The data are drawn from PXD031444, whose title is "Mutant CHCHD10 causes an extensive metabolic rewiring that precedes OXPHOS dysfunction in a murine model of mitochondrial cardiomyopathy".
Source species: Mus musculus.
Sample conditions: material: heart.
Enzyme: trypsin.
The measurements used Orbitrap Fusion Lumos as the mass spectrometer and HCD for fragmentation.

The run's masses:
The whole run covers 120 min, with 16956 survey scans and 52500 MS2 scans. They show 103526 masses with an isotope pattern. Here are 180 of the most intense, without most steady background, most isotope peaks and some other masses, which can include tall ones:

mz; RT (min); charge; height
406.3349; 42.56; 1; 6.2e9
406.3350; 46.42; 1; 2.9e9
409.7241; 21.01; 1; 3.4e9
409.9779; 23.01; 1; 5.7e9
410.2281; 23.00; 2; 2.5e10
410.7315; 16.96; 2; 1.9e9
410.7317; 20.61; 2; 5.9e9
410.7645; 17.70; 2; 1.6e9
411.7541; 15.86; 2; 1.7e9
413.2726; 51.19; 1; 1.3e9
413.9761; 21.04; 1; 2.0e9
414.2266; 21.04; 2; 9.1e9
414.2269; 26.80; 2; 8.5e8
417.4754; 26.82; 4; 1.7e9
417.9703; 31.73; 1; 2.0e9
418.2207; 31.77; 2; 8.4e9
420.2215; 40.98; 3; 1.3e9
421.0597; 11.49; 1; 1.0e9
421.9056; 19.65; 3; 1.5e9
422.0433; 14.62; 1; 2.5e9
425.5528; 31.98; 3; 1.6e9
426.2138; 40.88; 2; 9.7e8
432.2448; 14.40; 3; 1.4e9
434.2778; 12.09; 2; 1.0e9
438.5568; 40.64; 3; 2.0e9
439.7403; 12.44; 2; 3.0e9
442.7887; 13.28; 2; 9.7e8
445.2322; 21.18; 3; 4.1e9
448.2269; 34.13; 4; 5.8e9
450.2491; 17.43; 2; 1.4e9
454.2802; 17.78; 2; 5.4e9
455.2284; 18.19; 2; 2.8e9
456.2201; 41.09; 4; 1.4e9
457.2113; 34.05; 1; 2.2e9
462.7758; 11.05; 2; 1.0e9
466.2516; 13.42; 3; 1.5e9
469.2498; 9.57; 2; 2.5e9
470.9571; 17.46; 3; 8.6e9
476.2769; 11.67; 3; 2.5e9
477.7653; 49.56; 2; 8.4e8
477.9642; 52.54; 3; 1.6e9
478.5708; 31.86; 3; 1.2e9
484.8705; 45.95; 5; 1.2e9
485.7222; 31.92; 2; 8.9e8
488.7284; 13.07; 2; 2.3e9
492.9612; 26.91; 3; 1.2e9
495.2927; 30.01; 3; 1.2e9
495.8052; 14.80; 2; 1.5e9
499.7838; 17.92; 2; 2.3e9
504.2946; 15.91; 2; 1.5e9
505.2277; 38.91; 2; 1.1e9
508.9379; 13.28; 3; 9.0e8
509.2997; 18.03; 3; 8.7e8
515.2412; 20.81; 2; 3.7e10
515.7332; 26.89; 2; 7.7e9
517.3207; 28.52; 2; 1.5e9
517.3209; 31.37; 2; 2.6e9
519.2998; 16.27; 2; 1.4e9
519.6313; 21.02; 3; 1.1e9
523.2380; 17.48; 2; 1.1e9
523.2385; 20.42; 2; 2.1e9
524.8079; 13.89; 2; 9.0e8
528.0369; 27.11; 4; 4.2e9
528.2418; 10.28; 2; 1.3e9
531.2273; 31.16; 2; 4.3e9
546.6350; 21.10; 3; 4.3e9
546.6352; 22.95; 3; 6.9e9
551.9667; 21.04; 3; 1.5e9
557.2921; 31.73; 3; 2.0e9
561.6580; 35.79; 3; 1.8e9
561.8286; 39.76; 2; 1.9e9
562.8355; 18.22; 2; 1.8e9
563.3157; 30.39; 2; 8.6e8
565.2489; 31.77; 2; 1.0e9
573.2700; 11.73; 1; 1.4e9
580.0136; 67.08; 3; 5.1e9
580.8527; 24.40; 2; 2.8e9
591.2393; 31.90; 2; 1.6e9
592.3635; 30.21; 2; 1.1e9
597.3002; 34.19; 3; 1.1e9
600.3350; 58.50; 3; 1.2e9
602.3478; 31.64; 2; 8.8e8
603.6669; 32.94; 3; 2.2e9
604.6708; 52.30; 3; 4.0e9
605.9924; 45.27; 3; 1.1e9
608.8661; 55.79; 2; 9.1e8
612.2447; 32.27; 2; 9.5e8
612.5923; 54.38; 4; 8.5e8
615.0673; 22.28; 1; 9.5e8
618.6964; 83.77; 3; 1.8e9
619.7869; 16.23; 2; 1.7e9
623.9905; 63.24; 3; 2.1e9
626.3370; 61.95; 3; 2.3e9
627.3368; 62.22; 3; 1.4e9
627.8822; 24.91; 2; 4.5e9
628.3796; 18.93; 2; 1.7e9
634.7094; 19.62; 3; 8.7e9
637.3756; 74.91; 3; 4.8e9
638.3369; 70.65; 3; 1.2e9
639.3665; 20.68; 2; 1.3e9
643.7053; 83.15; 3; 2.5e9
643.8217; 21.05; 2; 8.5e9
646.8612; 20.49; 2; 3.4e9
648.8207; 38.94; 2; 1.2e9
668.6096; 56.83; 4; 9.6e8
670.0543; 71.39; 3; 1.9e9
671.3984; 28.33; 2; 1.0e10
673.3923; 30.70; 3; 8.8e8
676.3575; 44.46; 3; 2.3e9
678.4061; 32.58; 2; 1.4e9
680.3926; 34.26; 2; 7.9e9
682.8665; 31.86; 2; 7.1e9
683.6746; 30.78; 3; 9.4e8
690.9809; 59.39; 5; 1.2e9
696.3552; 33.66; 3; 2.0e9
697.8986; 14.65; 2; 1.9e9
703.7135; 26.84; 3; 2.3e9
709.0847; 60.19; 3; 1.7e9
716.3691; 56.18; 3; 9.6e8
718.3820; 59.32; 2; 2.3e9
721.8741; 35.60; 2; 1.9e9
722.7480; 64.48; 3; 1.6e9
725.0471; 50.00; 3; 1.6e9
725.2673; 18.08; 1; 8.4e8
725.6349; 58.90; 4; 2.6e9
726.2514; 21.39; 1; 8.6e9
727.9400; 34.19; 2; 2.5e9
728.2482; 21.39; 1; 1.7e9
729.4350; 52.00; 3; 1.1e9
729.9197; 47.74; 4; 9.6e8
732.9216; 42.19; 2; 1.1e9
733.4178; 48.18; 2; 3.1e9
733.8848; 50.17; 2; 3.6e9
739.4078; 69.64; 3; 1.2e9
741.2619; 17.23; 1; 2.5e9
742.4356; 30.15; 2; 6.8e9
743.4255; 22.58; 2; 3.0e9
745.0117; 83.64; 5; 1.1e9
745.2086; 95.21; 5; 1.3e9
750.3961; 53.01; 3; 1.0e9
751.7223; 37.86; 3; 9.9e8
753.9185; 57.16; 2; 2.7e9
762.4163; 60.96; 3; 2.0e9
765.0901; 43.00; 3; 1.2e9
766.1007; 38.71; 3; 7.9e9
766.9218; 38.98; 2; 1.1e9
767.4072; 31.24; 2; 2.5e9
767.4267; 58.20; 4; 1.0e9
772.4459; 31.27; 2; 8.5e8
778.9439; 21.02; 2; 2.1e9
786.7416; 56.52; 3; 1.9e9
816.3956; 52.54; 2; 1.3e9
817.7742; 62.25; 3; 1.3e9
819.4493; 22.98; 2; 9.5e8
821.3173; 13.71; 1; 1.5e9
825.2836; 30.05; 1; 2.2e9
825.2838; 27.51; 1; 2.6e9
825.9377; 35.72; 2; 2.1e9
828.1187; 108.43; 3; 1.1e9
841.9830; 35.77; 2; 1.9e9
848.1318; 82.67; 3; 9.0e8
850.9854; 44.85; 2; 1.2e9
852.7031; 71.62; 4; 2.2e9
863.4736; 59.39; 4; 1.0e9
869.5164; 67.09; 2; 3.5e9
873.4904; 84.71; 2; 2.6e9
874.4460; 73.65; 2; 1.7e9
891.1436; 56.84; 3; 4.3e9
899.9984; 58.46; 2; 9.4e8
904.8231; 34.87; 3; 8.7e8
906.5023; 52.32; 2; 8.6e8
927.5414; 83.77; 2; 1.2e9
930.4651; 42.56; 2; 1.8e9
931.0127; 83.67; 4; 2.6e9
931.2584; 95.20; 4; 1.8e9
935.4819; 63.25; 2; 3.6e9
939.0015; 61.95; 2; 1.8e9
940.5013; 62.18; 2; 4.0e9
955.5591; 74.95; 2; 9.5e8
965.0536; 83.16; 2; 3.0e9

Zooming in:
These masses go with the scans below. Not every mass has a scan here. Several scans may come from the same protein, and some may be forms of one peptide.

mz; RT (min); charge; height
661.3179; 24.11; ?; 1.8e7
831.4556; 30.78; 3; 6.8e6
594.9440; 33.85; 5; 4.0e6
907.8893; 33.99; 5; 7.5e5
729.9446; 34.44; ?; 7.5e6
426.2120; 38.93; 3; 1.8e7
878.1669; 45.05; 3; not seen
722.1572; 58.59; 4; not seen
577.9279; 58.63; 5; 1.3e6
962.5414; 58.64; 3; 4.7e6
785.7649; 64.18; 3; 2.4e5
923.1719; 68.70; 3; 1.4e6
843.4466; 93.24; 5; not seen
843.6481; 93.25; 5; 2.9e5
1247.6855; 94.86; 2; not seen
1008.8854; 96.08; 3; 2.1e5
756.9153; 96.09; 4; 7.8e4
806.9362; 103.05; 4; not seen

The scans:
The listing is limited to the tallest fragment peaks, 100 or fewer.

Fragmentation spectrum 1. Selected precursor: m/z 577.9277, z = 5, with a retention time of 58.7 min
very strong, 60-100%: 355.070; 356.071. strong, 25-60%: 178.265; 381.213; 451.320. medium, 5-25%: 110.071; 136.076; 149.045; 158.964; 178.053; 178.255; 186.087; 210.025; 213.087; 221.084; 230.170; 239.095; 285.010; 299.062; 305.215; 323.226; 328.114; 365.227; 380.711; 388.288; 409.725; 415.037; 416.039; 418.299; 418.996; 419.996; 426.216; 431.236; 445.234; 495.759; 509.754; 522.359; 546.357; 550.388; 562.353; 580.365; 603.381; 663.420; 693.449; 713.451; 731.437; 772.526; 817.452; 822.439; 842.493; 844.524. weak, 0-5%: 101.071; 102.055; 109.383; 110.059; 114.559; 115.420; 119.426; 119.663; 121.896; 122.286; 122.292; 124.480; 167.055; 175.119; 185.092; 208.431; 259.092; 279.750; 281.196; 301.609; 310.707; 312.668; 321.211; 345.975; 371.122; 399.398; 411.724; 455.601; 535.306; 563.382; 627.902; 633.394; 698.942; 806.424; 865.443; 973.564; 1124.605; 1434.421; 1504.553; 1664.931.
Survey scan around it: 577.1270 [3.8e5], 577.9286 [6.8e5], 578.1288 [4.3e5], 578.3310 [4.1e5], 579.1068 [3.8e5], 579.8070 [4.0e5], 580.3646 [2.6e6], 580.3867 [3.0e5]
Interpretation: (tmtpro)-LQGQLEQGDDTAAEK(tmtpro)LEK(tmtpro) (99%)
Fragment annotation:
ion	m/z
Q immonium	101.071
E immonium	102.055
tag ion	305.215
b(1)+	418.299
y(1)+	451.320
b(2)+	546.357
y(2)-H2O+	562.353
y(4)++	563.382
y(2)+	580.365
b(3)+	603.381
y(5)++	627.902
y(6)++	663.420
y(3)+	693.449
y(7)++	698.942
b(4)+	731.437
b(5)+	844.524
b(6)+	973.564

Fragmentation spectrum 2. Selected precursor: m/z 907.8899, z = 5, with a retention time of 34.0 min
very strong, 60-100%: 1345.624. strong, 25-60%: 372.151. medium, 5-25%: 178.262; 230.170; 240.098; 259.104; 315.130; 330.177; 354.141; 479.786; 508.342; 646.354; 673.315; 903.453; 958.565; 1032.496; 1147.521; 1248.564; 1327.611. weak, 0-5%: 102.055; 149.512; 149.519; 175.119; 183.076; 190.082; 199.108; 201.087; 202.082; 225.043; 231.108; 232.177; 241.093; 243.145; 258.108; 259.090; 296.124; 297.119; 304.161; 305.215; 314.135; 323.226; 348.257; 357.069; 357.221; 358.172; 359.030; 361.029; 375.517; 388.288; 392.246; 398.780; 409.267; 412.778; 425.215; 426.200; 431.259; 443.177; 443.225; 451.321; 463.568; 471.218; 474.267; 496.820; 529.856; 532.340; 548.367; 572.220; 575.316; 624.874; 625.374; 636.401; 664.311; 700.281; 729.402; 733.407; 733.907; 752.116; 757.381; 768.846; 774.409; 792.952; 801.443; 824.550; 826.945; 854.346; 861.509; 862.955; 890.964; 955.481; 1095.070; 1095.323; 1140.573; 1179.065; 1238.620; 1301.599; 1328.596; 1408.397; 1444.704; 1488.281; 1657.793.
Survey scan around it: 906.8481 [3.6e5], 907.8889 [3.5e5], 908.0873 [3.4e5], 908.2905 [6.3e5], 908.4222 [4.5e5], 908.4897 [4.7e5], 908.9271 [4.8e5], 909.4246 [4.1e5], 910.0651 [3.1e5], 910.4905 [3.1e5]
Interpretation: (tmtpro)-SK(tmtpro)PAAADSEGEEEEEDTAK(tmtpro)EK(tmtpro)EPPQQGK(tmtpro) (90%)
Fragment annotation:
ion	m/z
E immonium	102.055
tag ion	305.215
b(1)+	392.246
b(2)++	412.778
y(5)++	431.259
y(1)+	451.321
y(6)++	479.786
b(4)++	496.820
y(2)+	508.342
b(5)++	532.340
b(7)++	625.374
y(3)+	636.401
b(9)++	733.407
b(9)++ M+1	733.907
b(2)+	824.550
y(5)+	861.509
b(12)++	890.964
b(13)++	955.481
y(6)+	958.565

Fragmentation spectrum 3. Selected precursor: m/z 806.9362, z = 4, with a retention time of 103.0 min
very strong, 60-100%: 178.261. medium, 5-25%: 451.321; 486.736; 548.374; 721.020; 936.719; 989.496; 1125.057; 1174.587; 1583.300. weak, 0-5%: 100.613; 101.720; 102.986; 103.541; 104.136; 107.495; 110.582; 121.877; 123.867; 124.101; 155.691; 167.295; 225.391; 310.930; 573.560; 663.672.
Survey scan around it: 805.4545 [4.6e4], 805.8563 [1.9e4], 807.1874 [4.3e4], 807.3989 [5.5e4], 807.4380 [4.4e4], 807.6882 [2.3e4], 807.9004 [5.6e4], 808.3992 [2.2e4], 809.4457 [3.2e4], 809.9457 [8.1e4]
Interpretation: unknown

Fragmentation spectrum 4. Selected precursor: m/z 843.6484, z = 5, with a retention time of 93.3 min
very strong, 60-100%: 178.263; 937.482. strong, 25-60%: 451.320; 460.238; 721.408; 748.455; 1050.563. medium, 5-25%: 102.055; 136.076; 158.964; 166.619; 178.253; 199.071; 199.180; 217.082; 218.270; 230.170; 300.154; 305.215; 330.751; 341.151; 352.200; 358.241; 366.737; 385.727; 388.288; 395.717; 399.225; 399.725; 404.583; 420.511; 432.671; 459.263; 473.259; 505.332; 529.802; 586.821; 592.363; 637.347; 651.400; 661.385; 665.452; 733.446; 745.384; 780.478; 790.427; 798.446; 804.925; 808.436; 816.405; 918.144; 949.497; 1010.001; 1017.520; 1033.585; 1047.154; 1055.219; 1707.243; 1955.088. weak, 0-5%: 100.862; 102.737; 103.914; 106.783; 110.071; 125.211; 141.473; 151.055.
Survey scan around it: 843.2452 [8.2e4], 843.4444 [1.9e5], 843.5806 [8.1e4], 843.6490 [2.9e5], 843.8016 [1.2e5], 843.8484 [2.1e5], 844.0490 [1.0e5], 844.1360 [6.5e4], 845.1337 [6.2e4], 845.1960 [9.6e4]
Interpretation: (tmtpro)-SLSESELIGELSADFDRSTYQDK(tmtpro)PSTPAEK(tmtpro) picked at isotope +1 (90%)
Fragment annotation:
ion	m/z
E immonium	102.055
Y immonium	136.076
int. IGE	300.154
tag ion	305.215
y(1)+	451.320
b(2)+	505.332
b(3)+	592.363
y(3)+	651.400
b(4)+	721.408
y(8)++	733.446
y(4)+	748.455
b(5)-H2O+	790.427
b(5)+	808.436
b(6)+	937.482
y(22)+++	1017.520
y(7)+	1033.585
b(7)+	1050.563
y(23)+++	1055.219
y(12)-H2O+	1955.088

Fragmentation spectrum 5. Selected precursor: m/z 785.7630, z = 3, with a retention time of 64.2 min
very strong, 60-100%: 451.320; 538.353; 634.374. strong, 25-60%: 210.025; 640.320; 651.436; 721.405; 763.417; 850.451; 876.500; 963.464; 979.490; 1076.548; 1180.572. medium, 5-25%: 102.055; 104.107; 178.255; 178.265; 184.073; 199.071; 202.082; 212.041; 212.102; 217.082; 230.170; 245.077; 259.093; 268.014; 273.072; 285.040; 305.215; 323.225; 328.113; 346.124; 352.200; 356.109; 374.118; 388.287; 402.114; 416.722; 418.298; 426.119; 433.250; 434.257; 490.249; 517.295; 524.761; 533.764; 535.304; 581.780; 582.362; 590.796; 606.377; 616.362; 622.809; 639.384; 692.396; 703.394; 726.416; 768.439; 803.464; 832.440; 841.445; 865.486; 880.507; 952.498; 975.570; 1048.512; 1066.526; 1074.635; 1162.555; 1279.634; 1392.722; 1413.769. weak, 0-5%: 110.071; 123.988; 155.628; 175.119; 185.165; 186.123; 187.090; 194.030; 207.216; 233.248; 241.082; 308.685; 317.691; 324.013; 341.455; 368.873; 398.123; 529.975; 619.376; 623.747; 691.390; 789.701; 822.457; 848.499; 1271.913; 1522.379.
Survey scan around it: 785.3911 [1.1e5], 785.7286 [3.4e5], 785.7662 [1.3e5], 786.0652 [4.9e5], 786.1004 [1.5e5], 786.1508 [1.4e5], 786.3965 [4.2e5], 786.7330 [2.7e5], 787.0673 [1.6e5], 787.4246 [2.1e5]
Interpretation: (tmtpro)-LSEEIVVTPNQDSGMK(tmtpro) (99%)
Fragment annotation:
ion	m/z
E immonium	102.055
tag ion	305.215
int. SEE-H2O	328.113
int. SEE	346.124
b(1)+	418.298
y(1)+	451.320
y(7)-NH3++	533.764
y(2)+	582.362
y(8)++	590.796
a(3)+	606.377
b(3)-H2O+	616.362
b(3)+	634.374
y(3)+	639.384
y(4)+	726.416
b(4)+	763.417
y(5)+	841.445
b(5)+	876.500
b(6)+	975.570
y(7)-NH3+	1066.526
b(7)+	1074.635

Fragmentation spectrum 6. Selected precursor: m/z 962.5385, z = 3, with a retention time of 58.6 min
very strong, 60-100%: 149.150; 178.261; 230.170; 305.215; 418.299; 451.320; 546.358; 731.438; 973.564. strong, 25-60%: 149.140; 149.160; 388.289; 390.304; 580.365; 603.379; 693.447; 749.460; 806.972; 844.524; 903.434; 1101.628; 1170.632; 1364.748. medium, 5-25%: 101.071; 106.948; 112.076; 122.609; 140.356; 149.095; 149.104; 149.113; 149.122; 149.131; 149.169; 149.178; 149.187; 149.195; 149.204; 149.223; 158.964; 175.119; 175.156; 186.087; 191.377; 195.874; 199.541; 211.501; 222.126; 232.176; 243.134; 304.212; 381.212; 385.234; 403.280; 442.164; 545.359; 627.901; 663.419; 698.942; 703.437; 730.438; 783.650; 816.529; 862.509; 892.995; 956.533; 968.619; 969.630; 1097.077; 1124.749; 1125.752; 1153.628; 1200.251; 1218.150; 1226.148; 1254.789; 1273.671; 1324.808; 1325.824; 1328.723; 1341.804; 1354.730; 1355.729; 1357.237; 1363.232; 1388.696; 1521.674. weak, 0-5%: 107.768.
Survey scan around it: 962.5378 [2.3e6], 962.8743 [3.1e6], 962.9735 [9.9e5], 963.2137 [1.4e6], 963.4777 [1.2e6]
The same neutral mass as scan 1, at another charge and at about the same time. The peaks in common include that scan's b(5)+, b(6)+, y(1)+, y(2)+, y(3)+, y(5)++, y(6)++ and y(7)++.
Interpretation: (tmtpro)-LQGQLEQGDDTAAEK(tmtpro)LEK(tmtpro) (99%)
Fragment annotation:
ion	m/z
Q immonium	101.071
int. QG	186.087
int. LE	243.134
tag ion	305.215
a(1)+	390.304
b(1)+	418.299
y(1)+	451.320
b(2)+	546.358
y(2)+	580.365
b(3)+	603.379
y(5)++	627.901
y(6)++	663.419
y(3)+	693.447
y(7)++	698.942
b(4)+	731.438
y(8)++	749.460
y(9)++	806.972
a(5)+	816.529
b(5)+	844.524
y(11)++	892.995
p-H2O+++	956.533
b(6)+	973.564
b(15)++	1097.077
b(7)+	1101.628
y(4)+	1125.752
b(16)++	1153.628
y(16)++	1170.632
b(17)++	1218.150
y(17)-NH3++	1226.148
y(5)+	1254.789
b(9)+	1273.671
y(6)+	1325.824
b(10)+	1388.696

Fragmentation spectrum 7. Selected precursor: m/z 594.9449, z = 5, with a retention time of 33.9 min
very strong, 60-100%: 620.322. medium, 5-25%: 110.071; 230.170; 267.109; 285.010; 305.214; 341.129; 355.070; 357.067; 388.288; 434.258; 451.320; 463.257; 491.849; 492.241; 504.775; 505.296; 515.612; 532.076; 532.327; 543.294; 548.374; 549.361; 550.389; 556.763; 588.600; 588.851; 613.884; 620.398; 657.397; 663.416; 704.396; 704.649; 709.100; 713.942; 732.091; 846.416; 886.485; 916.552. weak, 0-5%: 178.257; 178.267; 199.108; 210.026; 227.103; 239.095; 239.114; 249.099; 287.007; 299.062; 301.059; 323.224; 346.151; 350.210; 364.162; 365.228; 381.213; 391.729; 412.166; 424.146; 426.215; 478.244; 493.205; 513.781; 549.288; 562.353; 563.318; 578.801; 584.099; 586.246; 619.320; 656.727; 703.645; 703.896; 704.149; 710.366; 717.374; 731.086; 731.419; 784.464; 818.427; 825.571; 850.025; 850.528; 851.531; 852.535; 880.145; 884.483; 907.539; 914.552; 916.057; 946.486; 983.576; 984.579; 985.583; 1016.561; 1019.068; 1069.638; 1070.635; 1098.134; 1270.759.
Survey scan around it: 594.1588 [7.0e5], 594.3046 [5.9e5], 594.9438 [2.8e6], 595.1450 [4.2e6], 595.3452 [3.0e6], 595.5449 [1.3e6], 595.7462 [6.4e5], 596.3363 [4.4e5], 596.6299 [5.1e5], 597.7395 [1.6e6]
Interpretation: (tmtpro)-EADPEHEK(tmtpro)TVEDK(tmtpro)VK(tmtpro) (99%)
Fragment annotation:
ion	m/z
H immonium	110.071
int. PE-CO	199.108
int. PE	227.103
int. EH-CO	239.114
int. EH-H2O	249.099
int. EH	267.109
tag ion	305.214
int. PEH-H2O	346.151
int. PEH	364.162
b(1)+	434.258
y(1)+	451.320
y(3)++	491.849
b(6)++	492.241
int. PEHE	493.205
b(2)+	505.296
b(8)+++	515.612
y(4)++	549.361
y(2)+	550.389
b(7)++	556.763
int. EK(tmtpro)	562.353
y(5)++	613.884
b(3)+	620.322
y(8)+++	620.398
y(6)++	663.416
y(10)+++	709.100
y(7)++	713.942
b(4)+	717.374
y(12)+++	784.464
a(5)+	818.427
b(5)+	846.416

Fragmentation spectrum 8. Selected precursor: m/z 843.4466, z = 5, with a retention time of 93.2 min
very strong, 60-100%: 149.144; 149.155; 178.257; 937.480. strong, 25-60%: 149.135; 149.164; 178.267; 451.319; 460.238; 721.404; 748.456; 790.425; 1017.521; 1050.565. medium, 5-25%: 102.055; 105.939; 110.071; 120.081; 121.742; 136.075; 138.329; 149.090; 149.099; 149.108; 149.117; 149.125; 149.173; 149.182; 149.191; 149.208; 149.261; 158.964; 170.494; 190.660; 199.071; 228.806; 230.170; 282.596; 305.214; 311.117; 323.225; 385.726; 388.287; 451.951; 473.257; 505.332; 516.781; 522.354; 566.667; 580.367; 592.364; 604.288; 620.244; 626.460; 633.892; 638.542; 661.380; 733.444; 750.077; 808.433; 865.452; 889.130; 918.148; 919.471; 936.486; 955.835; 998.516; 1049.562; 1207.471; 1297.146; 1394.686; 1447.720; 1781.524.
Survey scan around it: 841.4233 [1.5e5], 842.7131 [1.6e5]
Interpretation: (tmtpro)-SLSESELIGELSADFDRSTYQDK(tmtpro)PSTPAEK(tmtpro) (90%)
Fragment annotation:
ion	m/z
E immonium	102.055
F immonium	120.081
Y immonium	136.075
tag ion	305.214
y(1)+	451.319
b(2)+	505.332
y(2)+	580.367
b(3)+	592.364
b(4)+	721.404
y(8)++	733.444
y(4)+	748.456
b(5)-H2O+	790.425
b(5)+	808.433
b(6)-H2O+	919.471
b(6)+	937.480
y(21)+++	998.516
y(22)+++	1017.521
b(7)+	1050.565

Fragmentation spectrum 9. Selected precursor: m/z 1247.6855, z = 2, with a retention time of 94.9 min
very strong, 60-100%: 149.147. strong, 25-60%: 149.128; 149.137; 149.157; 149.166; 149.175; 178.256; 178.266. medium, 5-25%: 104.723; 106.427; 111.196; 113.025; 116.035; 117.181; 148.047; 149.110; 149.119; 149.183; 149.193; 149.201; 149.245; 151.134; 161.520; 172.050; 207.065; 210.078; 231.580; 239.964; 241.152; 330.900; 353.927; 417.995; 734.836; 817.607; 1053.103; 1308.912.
Interpretation: none found

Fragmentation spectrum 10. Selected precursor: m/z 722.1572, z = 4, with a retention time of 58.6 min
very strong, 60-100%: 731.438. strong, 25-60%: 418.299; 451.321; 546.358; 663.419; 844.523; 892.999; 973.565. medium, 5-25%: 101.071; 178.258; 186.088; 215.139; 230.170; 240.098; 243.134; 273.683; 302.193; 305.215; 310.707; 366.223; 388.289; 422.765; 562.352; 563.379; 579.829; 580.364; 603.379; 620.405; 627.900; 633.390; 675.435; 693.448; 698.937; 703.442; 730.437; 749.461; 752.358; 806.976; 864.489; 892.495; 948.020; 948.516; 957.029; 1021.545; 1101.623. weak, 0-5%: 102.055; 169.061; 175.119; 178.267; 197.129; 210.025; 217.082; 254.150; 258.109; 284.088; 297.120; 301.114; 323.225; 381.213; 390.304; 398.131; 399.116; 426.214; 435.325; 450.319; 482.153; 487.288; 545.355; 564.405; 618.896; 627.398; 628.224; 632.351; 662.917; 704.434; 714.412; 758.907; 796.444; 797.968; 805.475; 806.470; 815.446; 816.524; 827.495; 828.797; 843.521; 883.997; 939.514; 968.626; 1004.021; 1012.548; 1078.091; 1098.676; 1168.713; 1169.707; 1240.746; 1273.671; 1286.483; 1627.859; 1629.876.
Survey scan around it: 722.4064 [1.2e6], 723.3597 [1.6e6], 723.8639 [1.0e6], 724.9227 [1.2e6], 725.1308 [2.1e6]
The same neutral mass as scan 1, at another charge and at about the same time. Recurring here: that scan's b(6)+, y(1)+, y(2)+, y(3)+, y(4)++, y(5)++, y(6)++ and y(7)++.
Interpretation: (tmtpro)-LQGQLEQGDDTAAEK(tmtpro)LEK(tmtpro) (99%)
Fragment annotation:
ion	m/z
Q immonium	101.071
E immonium	102.055
int. QG	186.088
int. LE-CO	215.139
int. DT	217.082
int. EQ-H2O	240.098
int. LE	243.134
int. EQ	258.109
int. QGD	301.114
tag ion	305.215
a(1)+	390.304
b(1)+	418.299
y(1)+	451.321
b(2)+	546.358
y(2)-H2O+	562.352
y(4)++	563.379
y(2)+	580.364
b(3)+	603.379
y(5)-H2O++	618.896
y(5)++	627.900
int. AEK(tmtpro)	633.390
y(6)++	663.419
y(3)-H2O+	675.435
y(3)+	693.448
y(7)++	698.937
a(4)+	703.442
b(4)-NH3+	714.412
b(4)+	731.438
y(8)++	749.461
y(9)-H2O++	797.968
y(9)++	806.976
a(5)+	816.524
b(5)-NH3+	827.495
b(5)+	844.523
y(10)++	864.489
y(11)-H2O++	883.997
y(11)++	892.999
y(12)-H2O++	948.020
y(12)-NH3++	948.516
y(12)++	957.029
b(6)+	973.565
y(13)-H2O++	1012.548
y(13)++	1021.545
y(14)++	1078.091
b(7)+	1101.623
b(9)+	1273.671

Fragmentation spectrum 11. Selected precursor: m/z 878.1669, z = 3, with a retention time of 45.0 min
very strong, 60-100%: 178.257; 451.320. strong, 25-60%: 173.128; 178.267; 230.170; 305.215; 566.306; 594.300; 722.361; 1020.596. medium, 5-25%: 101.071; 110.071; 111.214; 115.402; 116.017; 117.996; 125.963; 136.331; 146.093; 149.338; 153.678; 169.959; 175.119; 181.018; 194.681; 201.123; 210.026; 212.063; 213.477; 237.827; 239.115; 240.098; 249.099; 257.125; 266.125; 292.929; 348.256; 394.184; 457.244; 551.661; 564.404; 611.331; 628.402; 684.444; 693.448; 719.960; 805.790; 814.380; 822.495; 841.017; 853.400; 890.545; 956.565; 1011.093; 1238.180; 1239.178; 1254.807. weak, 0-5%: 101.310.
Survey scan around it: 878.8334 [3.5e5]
Interpretation: TVQQHQMVNQALK(tmtpro)EEIK(tmtpro) (99%)
Fragment annotation:
ion	m/z
Q immonium	101.071
H immonium	110.071
a(2)+	173.128
b(2)+	201.123
tag ion	305.215
int. QQH	394.184
y(1)+	451.320
b(4)+	457.244
y(2)+	564.404
a(5)+	566.306
b(5)+	594.300
y(6)++	684.444
y(3)+	693.448
y(7)++	719.960
b(6)+	722.361
y(4)+	822.495
y(9)++	841.017
b(7)+	853.400
y(10)++	890.545
y(12)-H2O++	1011.093

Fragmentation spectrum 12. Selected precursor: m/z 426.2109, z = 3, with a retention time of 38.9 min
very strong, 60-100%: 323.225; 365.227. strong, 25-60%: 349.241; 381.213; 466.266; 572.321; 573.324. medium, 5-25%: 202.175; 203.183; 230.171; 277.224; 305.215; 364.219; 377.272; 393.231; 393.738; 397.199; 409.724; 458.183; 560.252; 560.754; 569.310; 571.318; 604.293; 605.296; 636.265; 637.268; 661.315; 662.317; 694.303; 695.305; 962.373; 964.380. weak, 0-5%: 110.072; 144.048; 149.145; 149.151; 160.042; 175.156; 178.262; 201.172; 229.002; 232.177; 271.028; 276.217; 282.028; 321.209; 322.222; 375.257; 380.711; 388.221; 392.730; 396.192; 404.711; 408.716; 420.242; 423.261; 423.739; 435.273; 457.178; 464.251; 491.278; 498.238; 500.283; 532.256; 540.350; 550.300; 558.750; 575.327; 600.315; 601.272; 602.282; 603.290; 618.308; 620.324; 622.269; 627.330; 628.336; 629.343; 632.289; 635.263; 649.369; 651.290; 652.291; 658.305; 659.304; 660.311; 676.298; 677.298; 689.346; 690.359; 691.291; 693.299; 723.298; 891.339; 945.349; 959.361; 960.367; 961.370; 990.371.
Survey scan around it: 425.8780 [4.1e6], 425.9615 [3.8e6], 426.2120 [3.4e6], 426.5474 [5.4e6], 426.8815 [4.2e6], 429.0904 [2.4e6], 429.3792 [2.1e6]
Interpretation: none found

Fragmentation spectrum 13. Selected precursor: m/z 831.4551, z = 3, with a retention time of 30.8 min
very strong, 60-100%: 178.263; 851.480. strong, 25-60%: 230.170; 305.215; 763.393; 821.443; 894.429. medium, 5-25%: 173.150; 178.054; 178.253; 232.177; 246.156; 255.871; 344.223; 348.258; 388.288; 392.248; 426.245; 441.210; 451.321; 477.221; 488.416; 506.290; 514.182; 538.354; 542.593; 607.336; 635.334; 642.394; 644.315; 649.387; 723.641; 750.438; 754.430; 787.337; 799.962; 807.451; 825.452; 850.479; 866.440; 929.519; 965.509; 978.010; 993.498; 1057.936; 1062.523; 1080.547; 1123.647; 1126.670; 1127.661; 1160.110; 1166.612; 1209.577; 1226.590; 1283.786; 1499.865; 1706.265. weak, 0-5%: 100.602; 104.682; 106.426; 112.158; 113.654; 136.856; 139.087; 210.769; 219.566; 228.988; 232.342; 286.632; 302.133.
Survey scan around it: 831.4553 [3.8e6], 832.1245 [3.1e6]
Interpretation: (tmtpro)-SNEQMVSEK(tmtpro)PSESK(tmtpro) (99%)
Fragment annotation:
ion	m/z
tag ion	305.215
b(1)+	392.248
y(5)++	426.245
y(1)+	451.321
b(2)+	506.290
y(2)+	538.354
a(3)+	607.336
b(3)+	635.334
y(6)++	642.394
y(3)-H2O+	649.387
y(8)++	750.438
y(4)+	754.430
b(4)+	763.393
y(9)++	799.962
b(9)++	821.443
p-H2O+++	825.452
y(5)+	851.480
a(5)+	866.440
b(5)+	894.429
y(11)++	929.519
a(6)+	965.509
b(12)++	978.010
b(6)+	993.498
b(7)-H2O+	1062.523
b(8)+	1209.577
y(6)+	1283.786
y(8)+	1499.865

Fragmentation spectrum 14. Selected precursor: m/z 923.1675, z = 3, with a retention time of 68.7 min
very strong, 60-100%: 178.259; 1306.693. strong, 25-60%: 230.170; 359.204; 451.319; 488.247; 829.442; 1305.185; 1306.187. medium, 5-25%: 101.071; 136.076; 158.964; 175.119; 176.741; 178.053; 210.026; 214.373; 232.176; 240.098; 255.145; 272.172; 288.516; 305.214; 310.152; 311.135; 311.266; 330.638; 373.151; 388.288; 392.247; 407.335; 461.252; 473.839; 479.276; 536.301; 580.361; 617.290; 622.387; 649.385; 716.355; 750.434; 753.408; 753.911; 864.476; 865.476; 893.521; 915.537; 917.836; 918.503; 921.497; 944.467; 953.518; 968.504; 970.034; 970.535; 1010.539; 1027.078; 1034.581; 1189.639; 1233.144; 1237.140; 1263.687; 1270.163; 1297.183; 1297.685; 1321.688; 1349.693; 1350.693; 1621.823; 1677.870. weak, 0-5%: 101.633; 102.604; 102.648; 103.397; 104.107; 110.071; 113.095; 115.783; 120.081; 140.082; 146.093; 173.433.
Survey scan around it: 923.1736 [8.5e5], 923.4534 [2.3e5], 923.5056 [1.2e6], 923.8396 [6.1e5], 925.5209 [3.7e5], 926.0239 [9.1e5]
Interpretation: (tmtpro)-SSGLTNGILDEK(tmtpro)DIVEESPR (90%)
Fragment annotation:
ion	m/z
y(1)+	175.119
y(2)-NH3+	255.145
y(2)+	272.172
tag ion	305.214
y(3)+	359.204
b(1)+	392.247
b(2)+	479.276
y(4)+	488.247
b(3)+	536.301
y(5)+	617.290
b(4)+	649.385
y(6)+	716.355
b(5)+	750.434
y(10)++	753.408
y(7)+	829.442
b(6)+	864.476
b(6)+ M+1	865.476
b(7)+	921.497
y(8)+	944.467
b(13)++	970.034
b(13)++ M+1	970.535
b(8)+	1034.581

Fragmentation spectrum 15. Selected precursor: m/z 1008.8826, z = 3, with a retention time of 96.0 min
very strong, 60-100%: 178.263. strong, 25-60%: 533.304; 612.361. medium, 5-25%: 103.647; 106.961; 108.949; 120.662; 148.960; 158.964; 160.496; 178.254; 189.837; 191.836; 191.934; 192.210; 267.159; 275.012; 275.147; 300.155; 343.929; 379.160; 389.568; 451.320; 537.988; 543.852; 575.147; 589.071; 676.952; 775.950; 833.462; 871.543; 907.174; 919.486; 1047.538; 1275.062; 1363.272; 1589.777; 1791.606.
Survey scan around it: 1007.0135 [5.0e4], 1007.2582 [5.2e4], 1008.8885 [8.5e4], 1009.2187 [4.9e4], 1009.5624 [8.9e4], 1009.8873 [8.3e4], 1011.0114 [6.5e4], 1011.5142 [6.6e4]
Interpretation: (tmtpro)-K(tmtpro)VEEEVIN(deam)DQALQALSDSLGTR (90%)
Fragment annotation:
ion	m/z
y(5)++	267.159
y(5)+	533.304
b(5)++	612.361
b(8)++	775.950
b(9)++	833.462
y(9)+	919.486
y(10)+	1047.538
y(15)+	1589.777

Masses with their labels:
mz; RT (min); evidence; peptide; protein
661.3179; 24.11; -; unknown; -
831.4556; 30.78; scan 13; (tmtpro)-SNEQMVSEK(tmtpro)PSESK(tmtpro); Cast
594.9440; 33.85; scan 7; (tmtpro)-EADPEHEK(tmtpro)TVEDK(tmtpro)VK(tmtpro); Cast
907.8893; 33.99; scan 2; (tmtpro)-SK(tmtpro)PAAADSEGEEEEEDTAK(tmtpro)EK(tmtpro)EPPQQGK(tmtpro); Abcf1
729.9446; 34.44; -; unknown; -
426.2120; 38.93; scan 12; unknown; -
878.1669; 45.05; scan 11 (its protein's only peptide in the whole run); TVQQHQMVNQALK(tmtpro)EEIK(tmtpro); Bola3 (rests on one peptide)
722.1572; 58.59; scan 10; (tmtpro)-LQGQLEQGDDTAAEK(tmtpro)LEK(tmtpro); Abcf1
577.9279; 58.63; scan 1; (tmtpro)-LQGQLEQGDDTAAEK(tmtpro)LEK(tmtpro); Abcf1
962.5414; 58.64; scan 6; (tmtpro)-LQGQLEQGDDTAAEK(tmtpro)LEK(tmtpro); Abcf1
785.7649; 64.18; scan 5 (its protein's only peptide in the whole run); (tmtpro)-LSEEIVVTPNQDSGMK(tmtpro); Zc3h14 (rests on one peptide)
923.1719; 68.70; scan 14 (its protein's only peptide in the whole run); (tmtpro)-SSGLTNGILDEK(tmtpro)DIVEESPR; Gnl3 (rests on one peptide)
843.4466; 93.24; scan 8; (tmtpro)-SLSESELIGELSADFDRSTYQDK(tmtpro)PSTPAEK(tmtpro); Cast
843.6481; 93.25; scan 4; (tmtpro)-SLSESELIGELSADFDRSTYQDK(tmtpro)PSTPAEK(tmtpro) picked at isotope +1; Cast
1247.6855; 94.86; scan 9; unknown; -
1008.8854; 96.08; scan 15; (tmtpro)-K(tmtpro)VEEEVIN(deam)DQALQALSDSLGTR; Cast
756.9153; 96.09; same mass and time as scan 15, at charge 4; (tmtpro)-K(tmtpro)VEEEVIN(deam)DQALQALSDSLGTR; Cast
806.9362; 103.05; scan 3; unknown; -

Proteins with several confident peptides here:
- Scans 1, 2, 6 and 10: 2 peptides of ATP-binding cassette sub-family F member 1 (Abcf1, Q6P542). These scans cover residues 187-214 and 389-406 of its 837 residues.
- Scans 4, 7, 8, 13 and 15: 4 peptides of Calpastatin (Cast, P51125). These scans cover residues 165-178, 360-381, 442-471 and 523-537 of its 788 residues.